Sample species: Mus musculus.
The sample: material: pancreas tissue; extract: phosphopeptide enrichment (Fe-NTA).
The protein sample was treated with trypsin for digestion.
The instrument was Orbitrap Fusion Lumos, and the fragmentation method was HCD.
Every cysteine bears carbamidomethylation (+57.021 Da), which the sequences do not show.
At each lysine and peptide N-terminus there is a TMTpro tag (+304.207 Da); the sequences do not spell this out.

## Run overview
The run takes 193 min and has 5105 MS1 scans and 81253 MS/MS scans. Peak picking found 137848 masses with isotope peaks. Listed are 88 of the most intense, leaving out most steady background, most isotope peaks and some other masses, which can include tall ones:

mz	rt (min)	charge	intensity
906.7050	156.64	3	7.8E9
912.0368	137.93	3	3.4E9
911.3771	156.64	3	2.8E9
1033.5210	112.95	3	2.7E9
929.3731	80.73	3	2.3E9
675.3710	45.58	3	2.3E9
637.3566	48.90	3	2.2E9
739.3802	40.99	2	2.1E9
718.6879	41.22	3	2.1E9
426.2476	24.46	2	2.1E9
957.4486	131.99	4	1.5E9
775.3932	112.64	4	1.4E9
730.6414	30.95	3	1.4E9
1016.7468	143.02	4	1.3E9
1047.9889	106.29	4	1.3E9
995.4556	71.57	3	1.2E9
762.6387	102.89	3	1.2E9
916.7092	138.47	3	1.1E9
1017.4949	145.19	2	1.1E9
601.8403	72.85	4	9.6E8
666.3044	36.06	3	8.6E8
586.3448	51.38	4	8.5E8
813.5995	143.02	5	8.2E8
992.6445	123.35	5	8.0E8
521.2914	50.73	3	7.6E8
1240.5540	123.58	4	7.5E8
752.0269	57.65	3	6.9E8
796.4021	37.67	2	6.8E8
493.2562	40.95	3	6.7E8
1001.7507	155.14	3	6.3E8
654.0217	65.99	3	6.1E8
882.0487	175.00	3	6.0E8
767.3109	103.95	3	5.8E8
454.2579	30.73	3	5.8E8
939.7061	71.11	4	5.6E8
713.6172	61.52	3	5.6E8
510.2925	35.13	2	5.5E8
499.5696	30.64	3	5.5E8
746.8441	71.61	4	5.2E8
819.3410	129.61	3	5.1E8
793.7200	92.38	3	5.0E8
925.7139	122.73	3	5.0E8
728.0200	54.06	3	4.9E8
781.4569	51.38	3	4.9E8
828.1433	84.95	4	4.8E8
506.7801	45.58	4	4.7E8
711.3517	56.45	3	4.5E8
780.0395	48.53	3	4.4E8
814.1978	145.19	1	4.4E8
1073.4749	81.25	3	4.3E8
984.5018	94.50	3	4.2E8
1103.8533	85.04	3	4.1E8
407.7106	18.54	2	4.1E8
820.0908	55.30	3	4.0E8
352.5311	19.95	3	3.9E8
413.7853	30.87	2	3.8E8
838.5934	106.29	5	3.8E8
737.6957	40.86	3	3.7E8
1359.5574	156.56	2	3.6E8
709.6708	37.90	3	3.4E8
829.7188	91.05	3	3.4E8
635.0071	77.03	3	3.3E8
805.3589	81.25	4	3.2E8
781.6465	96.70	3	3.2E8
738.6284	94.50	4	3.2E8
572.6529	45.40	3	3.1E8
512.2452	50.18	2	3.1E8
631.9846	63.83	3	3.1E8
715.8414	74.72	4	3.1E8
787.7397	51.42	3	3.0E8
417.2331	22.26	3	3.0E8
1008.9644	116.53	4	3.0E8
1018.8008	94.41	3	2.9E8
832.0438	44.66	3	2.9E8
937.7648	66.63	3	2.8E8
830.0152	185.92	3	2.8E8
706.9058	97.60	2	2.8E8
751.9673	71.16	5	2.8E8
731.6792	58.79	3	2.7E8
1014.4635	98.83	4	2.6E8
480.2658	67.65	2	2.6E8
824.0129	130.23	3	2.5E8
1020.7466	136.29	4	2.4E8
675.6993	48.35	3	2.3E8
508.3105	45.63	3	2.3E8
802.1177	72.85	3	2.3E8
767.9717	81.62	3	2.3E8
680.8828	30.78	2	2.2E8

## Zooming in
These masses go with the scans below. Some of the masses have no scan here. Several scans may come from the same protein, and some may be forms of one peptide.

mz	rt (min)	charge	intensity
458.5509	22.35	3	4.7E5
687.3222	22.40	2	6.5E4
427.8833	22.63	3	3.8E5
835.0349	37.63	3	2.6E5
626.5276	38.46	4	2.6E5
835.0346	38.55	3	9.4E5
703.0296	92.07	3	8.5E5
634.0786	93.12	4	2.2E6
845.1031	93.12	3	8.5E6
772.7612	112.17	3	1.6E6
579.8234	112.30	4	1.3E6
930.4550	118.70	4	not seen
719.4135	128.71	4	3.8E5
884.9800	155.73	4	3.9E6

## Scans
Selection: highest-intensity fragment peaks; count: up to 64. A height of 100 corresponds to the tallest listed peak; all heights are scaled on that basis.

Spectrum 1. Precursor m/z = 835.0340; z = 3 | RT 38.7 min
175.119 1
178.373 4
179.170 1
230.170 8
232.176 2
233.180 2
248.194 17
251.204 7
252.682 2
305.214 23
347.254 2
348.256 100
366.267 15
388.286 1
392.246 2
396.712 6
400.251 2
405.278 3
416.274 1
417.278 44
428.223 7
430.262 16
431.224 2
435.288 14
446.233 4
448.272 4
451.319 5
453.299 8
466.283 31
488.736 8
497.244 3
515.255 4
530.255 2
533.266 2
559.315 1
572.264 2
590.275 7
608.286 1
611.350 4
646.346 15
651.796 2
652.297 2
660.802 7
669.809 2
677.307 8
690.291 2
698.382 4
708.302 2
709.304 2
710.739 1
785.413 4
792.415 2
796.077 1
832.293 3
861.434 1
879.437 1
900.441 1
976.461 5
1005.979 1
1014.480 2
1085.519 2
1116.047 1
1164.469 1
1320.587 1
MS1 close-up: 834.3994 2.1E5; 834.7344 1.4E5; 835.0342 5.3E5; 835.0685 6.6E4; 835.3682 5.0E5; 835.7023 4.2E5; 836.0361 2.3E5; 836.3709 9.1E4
Annotated peaks: 451.319 is y1 +K, 611.350 is y2 +C, 698.382 is y3 +S, 785.413 is y4 +S, 900.441 is y5 +D, 1014.480 is y6 +N, 1085.519 is y7 +A, 792.415 is b4, 396.712 is b4^2, 559.315 is b2-NH3, 861.434 is b5-H3PO4, 431.224 is b5-H3PO4^2, 976.461 is b6-H3PO4, 488.736 is b6-H3PO4^2, 1320.587 is b9-H3PO4, 660.802 is b9-H3PO4^2, 305.214 is cleaved tag
Proposed sequence: RDTDS[+79.9663]DTQDANDSSCK
P(correct): 90%
Protein: Disks large-associated protein 4 (Dlgap4, B1AZP2)

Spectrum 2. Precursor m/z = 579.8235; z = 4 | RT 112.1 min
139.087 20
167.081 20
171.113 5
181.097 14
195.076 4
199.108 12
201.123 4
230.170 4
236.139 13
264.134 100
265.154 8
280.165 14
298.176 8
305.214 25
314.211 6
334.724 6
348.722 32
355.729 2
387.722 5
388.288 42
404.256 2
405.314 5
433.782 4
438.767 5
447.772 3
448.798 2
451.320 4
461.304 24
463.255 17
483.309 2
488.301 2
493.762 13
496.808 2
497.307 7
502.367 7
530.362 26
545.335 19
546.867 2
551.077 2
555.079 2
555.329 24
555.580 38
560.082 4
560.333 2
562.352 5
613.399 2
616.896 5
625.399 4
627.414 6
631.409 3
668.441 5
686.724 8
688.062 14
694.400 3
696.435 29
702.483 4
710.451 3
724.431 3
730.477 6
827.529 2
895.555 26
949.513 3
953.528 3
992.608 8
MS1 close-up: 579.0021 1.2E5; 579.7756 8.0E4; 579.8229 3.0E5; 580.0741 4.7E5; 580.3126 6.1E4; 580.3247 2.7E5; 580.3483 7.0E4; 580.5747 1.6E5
Annotated peaks: 387.722 is y6^2, 493.762 is y8^2 +PD, 433.782 is b2^2 +KE, 546.867 is b4^2 +IL, 616.896 is b6-H3PO4^2, 555.329 is prec-H3PO4^4, 305.214 is cleaved tag, 555.580 is prec-H3PO4^4 M+1
Proposed sequence: KEILAS[+79.9663]PDRLWGSR
P(correct): 90%
Protein: 182 kDa tankyrase-1-binding protein (Tnks1bp1, P58871)

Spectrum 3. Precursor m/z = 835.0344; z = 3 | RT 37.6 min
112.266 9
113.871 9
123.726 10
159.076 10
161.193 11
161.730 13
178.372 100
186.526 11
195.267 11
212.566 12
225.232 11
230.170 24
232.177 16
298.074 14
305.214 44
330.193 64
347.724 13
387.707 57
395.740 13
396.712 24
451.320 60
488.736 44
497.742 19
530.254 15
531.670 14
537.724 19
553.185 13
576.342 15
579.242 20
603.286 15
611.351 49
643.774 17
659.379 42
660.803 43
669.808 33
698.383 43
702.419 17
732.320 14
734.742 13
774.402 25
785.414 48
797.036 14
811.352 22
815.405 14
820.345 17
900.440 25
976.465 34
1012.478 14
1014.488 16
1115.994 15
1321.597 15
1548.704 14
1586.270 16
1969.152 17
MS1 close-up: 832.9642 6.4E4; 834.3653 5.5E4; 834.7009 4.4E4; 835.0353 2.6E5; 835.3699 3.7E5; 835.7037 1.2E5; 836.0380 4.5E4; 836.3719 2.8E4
Same precursor as scan 1. A modification may sit on another residue here, which would move the fragments between the two sites. Recurring here: that scan's y1, y2, y3, y4, y5 and y6.
Annotated peaks: 451.320 is y1 +K, 611.351 is y2 +C, 698.383 is y3 +S, 785.414 is y4 +S, 900.440 is y5 +D, 1014.488 is y6 +N, 576.342 is b2 +RD, 537.724 is b6^2, 659.379 is b3-H3PO4, 330.193 is b3-H3PO4^2, 774.402 is b4-H3PO4, 387.707 is b4-H3PO4^2, 976.465 is b6-H3PO4, 488.736 is b6-H3PO4^2, 579.242 is b7-H2O^2, 603.286 is b8-H3PO4^2, 660.803 is b9-H3PO4^2, 305.214 is cleaved tag
Proposed sequence: RDT[+79.9663]DSDTQDANDSSCK
P(correct): 98%
Protein: Disks large-associated protein 4 (Dlgap4, B1AZP2)

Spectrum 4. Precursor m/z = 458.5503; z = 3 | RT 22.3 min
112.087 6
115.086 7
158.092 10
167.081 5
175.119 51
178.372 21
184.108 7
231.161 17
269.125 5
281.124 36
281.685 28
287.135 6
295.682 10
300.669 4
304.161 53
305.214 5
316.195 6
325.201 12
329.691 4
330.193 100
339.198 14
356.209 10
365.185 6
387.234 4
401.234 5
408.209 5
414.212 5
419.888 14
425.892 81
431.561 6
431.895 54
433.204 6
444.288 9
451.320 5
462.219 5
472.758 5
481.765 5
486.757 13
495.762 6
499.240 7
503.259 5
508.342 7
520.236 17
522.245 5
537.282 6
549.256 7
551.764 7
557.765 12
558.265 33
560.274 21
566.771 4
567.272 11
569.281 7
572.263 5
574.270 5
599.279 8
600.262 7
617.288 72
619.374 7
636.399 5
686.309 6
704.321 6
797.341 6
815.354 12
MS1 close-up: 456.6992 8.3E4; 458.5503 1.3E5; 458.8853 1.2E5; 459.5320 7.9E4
Annotated peaks: 175.119 is y1 +R, 304.161 is y2 +E, 433.204 is y3 +E, 520.236 is y4 +S, 617.288 is y5 +P, 231.161 is b1^2 +R, 295.682 is b2^2 +E, 600.262 is b7^2, 158.092 is y1-NH3, 287.135 is y2-NH3, 599.279 is y5-H2O, 686.309 is y6-H3PO4, 815.354 is y7-H3PO4, 330.193 is b3-H3PO4^2, 462.219 is b5-H2O^2, 486.757 is b6-H3PO4^2, 425.892 is prec-H3PO4^3, 112.087 is imm R-NH3, 305.214 is cleaved tag
Proposed sequence: RES[+79.9663]PSEER
P(correct): 99%
Protein: Mitotic deacetylase associated SANT domain protein (Mideas, E9Q2I4)

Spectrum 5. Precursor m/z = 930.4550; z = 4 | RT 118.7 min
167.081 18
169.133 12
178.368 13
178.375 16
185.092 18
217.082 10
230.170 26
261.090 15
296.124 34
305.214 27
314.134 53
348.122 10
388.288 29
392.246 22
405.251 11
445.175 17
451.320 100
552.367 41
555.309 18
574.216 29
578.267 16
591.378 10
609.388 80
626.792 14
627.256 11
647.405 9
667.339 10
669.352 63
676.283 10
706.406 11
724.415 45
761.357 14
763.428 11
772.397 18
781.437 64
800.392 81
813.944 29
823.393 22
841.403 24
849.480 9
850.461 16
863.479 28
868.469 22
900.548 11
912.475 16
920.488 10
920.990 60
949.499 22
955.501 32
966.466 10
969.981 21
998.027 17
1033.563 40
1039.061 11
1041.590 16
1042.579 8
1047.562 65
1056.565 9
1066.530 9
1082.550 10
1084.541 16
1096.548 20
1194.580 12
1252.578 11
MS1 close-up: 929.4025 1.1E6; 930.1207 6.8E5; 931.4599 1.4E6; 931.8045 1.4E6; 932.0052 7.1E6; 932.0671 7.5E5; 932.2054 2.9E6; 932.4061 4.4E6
Annotated peaks: 392.246 is b1 +S, 706.406 is b4 +NIS, 763.428 is b5 +G, 949.499 is b6 +W, 591.378 is a3, 305.214 is cleaved tag
Proposed sequence: SNISGWWSSDDNLDGEGGAFRSGPASGLM[+15.9949]TLGR via the M+1 peak
P(correct): 35%
Lower-ranked matches: SNISGWWSSDDNLDGEGGAFRSGP[+15.9949]ASGLMTLGR via the M+1 peak (prob. 5%)
Same sequence; the site is what is uncertain.
Protein: Disks large-associated protein 4 (Dlgap4, B1AZP2), if the peptide is right

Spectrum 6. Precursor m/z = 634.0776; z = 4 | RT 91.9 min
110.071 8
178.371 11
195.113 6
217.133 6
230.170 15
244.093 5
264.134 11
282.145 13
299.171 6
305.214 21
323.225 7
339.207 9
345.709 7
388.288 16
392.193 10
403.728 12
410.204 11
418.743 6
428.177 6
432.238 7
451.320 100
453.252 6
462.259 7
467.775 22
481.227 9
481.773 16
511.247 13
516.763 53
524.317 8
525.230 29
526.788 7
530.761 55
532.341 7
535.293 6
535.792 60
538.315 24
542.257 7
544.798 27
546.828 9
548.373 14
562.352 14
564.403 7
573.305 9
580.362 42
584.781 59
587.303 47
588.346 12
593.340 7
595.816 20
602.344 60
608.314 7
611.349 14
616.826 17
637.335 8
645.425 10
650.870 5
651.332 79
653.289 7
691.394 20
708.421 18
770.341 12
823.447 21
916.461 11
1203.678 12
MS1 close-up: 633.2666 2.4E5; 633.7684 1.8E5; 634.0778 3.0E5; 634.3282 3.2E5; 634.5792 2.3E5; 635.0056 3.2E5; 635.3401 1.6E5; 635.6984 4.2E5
Annotated peaks: 451.320 is y1 +K, 580.362 is y2 +E, 708.421 is y3 +Q, 823.447 is y4 +D, 616.826 is y8^2, 481.227 is b5^2, 530.761 is b6^2 +V, 587.303 is b7^2 +L, 651.332 is b8^2 +Q, 562.352 is y2-H2O, 691.394 is y3-NH3, 345.709 is y3-H2O^2, 608.314 is y8-NH3^2, 339.207 is b3-H3PO4^2, 403.728 is b4-H3PO4^2, 432.238 is b5-H3PO4^2, 481.773 is b6-H3PO4^2, 538.315 is b7-H3PO4^2, 1203.678 is b8-H3PO4, 602.344 is b8-H3PO4^2, 650.870 is b9-H3PO4^2, 195.113 is int(PP), 244.093 is int(QD), 264.134 is int(PPS-H2O), 282.145 is int(PPS), 410.204 is int(QPPS), 428.177 is int(PSQD), 525.230 is int(PPSQD), 653.289 is int(PPSQDQ), 305.214 is cleaved tag
Proposed sequence: RFS[+79.9663]EGVLQPPSQDQEK
P(correct): 99%
Protein: 182 kDa tankyrase-1-binding protein (Tnks1bp1, P58871)

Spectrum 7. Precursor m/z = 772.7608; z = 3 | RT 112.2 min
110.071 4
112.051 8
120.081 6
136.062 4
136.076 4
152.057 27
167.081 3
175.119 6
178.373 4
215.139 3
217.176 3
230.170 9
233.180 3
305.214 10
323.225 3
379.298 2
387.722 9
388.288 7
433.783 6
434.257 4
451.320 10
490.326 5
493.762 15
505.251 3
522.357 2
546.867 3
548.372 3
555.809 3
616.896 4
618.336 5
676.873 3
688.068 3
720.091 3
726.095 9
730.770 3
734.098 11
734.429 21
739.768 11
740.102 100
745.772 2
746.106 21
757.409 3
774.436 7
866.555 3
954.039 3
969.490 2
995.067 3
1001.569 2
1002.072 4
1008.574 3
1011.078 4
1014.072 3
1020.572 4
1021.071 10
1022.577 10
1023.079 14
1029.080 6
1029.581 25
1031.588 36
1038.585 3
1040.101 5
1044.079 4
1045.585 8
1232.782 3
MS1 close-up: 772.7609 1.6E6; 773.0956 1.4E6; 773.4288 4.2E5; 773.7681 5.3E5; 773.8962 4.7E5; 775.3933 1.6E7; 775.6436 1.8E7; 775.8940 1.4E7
The same neutral mass as scan 2, in a different charge state and at about the same time. Recurring here: scan 2's b2^2, b4^2, y6^2 and y8^2.
Annotated peaks: 175.119 is y1 +R, 505.251 is y4 +WGS, 618.336 is y5 +L, 774.436 is y6 +R, 387.722 is y6^2, 493.762 is y8^2 +PD, 866.555 is b2 +KE, 433.783 is b2^2, 490.326 is b3^2 +I, 546.867 is b4^2 +L, 757.409 is y6-NH3, 969.490 is y8-NH3, 676.873 is y12-H3PO4^2, 1232.782 is b6-H3PO4, 616.896 is b6-H3PO4^2, 740.102 is prec-H3PO4^3, 305.214 is cleaved tag
Proposed sequence: KEILAS[+79.9663]PDRLWGSR
P(correct): 99%
Protein: 182 kDa tankyrase-1-binding protein (Tnks1bp1, P58871)

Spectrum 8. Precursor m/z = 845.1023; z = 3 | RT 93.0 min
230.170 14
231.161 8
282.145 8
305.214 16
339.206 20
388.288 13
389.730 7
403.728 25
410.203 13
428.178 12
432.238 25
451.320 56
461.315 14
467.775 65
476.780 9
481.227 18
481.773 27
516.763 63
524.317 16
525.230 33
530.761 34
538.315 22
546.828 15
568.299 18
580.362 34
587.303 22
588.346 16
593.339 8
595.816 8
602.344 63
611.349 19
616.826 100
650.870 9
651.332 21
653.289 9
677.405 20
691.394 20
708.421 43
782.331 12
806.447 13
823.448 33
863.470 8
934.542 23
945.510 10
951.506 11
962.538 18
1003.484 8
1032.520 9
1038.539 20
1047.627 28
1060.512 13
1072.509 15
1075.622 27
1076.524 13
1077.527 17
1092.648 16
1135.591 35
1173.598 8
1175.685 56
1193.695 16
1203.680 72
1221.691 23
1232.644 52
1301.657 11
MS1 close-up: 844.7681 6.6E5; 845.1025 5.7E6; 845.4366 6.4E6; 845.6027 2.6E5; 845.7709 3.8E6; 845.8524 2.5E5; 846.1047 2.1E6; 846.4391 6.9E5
The same neutral mass as scan 6, at another charge. Shared peaks include scan 6's b6^2, b7^2, b8^2, y1, y2, y3, y4 and y8^2.
Annotated peaks: 451.320 is y1 +K, 580.362 is y2 +E, 708.421 is y3 +Q, 823.448 is y4 +D, 951.506 is y5 +Q, 1038.539 is y6 +S, 1135.591 is y7 +P, 568.299 is y7^2, 1232.644 is y8 +P, 616.826 is y8^2, 461.315 is b1 +R, 231.161 is b1^2, 481.227 is b5^2, 1060.512 is b6 +V, 530.761 is b6^2, 1173.598 is b7 +L, 587.303 is b7^2, 1301.657 is b8 +Q, 651.332 is b8^2, 691.394 is y3-NH3, 677.405 is b3-H3PO4, 339.206 is b3-H3PO4^2, 806.447 is b4-H3PO4, 403.728 is b4-H3PO4^2, 863.470 is b5-H3PO4, 432.238 is b5-H3PO4^2, 962.538 is b6-H3PO4, 481.773 is b6-H3PO4^2, 1075.622 is b7-H3PO4, 538.315 is b7-H3PO4^2, 1203.680 is b8-H3PO4, 602.344 is b8-H3PO4^2, 650.870 is b9-H3PO4^2, 1032.520 is a6, 282.145 is int(PPS), 410.203 is int(QPPS), 428.178 is int(PSQD), 525.230 is int(PPSQD), 653.289 is int(PPSQDQ), 305.214 is cleaved tag
Proposed sequence: RFS[+79.9663]EGVLQPPSQDQEK
P(correct): 99%
Protein: 182 kDa tankyrase-1-binding protein (Tnks1bp1, P58871)

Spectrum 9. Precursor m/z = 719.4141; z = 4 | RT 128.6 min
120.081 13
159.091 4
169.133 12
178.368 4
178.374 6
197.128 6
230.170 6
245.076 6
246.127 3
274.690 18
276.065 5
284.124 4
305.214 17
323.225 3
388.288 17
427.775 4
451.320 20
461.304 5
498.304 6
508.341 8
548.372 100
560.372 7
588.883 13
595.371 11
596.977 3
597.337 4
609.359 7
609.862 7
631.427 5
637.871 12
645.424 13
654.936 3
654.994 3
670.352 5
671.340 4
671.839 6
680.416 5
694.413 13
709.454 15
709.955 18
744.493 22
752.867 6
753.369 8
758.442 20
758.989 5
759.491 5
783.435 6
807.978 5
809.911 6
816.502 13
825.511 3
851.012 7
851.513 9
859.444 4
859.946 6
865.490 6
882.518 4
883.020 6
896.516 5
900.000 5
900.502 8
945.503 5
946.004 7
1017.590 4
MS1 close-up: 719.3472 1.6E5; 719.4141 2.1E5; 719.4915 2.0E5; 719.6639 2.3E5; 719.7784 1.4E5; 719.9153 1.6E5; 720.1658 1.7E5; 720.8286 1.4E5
Annotated peaks: 451.320 is y1 +K, 548.372 is y2 +P, 274.690 is y2^2, 744.493 is y4 +PV, 1017.590 is b3 +KLS[+79.9663], 609.359 is b5^2 +SI, 637.871 is b6^2 +G, 694.413 is b7^2 +I, 758.442 is b8^2 +Q, 807.978 is b9^2 +V, 865.490 is b10^2 +D, 945.503 is b11^2 +C, 560.372 is b5-H3PO4^2, 588.883 is b6-H3PO4^2, 645.424 is b7-H3PO4^2, 709.454 is b8-H3PO4^2, 758.989 is b9-H3PO4^2, 816.502 is b10-H3PO4^2, 896.516 is b11-H3PO4^2, 169.133 is int(PV-CO), 197.128 is int(PV), 276.065 is int(DC), 305.214 is cleaved tag, 609.862 is b5^2 M+1, 709.955 is b8-H3PO4^2 M+1, 759.491 is b9-H3PO4^2 M+1, 946.004 is b11^2 M+1
Proposed sequence: KLS[+79.9663]SIGIQVDCIQPVPK
P(correct): 60%
Lower-ranked matches: KLSS[+79.9663]IGIQVDCIQPVPK (prob. 40%)
Same sequence; the site is what is uncertain.
Protein: Disks large-associated protein 4 (Dlgap4, B1AZP2)

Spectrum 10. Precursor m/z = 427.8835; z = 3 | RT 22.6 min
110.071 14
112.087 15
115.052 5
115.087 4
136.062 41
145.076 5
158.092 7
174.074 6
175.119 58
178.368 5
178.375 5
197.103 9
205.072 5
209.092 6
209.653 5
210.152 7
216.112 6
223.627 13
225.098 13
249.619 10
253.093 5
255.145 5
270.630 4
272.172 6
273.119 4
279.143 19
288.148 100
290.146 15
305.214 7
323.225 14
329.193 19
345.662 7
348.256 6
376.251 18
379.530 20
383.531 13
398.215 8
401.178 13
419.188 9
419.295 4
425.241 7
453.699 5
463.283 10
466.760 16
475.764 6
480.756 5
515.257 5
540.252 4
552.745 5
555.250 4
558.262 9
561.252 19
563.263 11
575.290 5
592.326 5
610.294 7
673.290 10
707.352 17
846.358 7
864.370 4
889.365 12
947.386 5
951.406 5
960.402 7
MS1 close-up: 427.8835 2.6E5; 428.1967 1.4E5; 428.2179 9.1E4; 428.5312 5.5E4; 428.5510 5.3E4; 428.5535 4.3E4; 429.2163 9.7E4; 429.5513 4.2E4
Annotated peaks: 175.119 is y1 +R, 290.146 is y2 +D, 223.627 is y3^2 +R, 575.290 is y4 +E, 288.148 is y4^2, 345.662 is y5^2 +D, 453.699 is y7^2 +SE, 376.251 is b1 +A, 463.283 is b2 +S, 592.326 is b3 +E, 707.352 is b4 +D, 158.092 is y1-NH3, 273.119 is y2-NH3, 558.262 is y4-NH3, 279.143 is y4-H2O^2, 673.290 is y5-NH3, 401.178 is y6-H2O^2, 889.365 is y7-NH3, 348.256 is a1, 112.087 is imm R-NH3, 305.214 is cleaved tag
Proposed sequence: ASEDERDR
P(correct): 99%
Protein: Tropomyosin 1, alpha (Tpm1, F8WID5)

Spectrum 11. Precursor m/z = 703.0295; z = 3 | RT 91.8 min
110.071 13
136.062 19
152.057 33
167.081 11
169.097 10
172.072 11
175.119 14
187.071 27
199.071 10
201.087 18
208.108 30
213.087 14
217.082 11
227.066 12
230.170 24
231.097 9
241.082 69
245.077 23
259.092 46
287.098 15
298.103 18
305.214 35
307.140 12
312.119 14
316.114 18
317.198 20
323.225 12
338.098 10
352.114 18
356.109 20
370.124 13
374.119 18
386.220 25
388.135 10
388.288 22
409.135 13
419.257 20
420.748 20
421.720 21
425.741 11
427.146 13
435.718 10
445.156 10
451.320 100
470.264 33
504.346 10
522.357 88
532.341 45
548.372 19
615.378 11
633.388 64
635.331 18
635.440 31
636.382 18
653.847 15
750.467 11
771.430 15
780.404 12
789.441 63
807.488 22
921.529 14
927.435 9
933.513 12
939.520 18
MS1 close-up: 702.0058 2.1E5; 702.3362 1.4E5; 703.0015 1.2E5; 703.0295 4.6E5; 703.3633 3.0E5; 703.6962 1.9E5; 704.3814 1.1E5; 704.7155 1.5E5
Annotated peaks: 451.320 is y1 +K, 522.357 is y2 +A, 635.440 is y3 +L, 750.467 is y4 +D, 807.488 is y5 +G, 921.529 is y6 +N, 419.257 is b1 +N, 532.341 is b2 +L, 633.388 is b3 +T, 615.378 is b3-H2O, 789.441 is b5-H3PO4, 504.346 is a2, 287.098 is int(NGD), 305.214 is cleaved tag
Proposed sequence: NLTSS[+79.9663]PAMNGDLAK
P(correct): 85%
Lower-ranked matches: NLTS[+79.9663]SPAMNGDLAK (prob. 15%)
Same sequence; the site is what is uncertain.
Protein: 182 kDa tankyrase-1-binding protein (Tnks1bp1, P58871)

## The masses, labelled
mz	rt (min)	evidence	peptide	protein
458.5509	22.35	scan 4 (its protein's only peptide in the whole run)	RES[+79.9663]PSEER	Mideas (rests on one peptide)
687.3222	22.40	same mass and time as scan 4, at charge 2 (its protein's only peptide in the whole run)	RES[+79.9663]PSEER	Mideas (rests on one peptide)
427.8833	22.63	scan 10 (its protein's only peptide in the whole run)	ASEDERDR	Tpm1 (rests on one peptide)
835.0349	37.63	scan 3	RDT[+79.9663]DSDTQDANDSSCK	Dlgap4
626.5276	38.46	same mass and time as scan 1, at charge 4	RDTDS[+79.9663]DTQDANDSSCK	Dlgap4
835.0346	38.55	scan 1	RDTDS[+79.9663]DTQDANDSSCK	Dlgap4
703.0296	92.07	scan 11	NLTSS[+79.9663]PAMNGDLAK (site uncertain)	Tnks1bp1
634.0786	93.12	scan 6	RFS[+79.9663]EGVLQPPSQDQEK	Tnks1bp1
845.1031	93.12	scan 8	RFS[+79.9663]EGVLQPPSQDQEK	Tnks1bp1
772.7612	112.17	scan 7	KEILAS[+79.9663]PDRLWGSR	Tnks1bp1
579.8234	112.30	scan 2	KEILAS[+79.9663]PDRLWGSR	Tnks1bp1
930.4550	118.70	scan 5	SNISGWWSSDDNLDGEGGAFRSGPASGLM[+15.9949]TLGR via the M+1 peak (only a guess)	Dlgap4, if the peptide is right
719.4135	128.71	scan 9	KLS[+79.9663]SIGIQVDCIQPVPK (site uncertain)	Dlgap4
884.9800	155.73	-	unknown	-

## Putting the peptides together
- Scans 1, 3 and 9: 2 peptides of Disks large-associated protein 4 (Dlgap4, B1AZP2). These scans cover residues 663-679 and 712-727 of its 992 residues. Scan 5 may belong here too.
- Scans 2, 6, 7, 8 and 11: 3 peptides of 182 kDa tankyrase-1-binding protein (Tnks1bp1, P58871). These scans cover residues 173-186, 243-256 and 427-442 of its 1720 residues.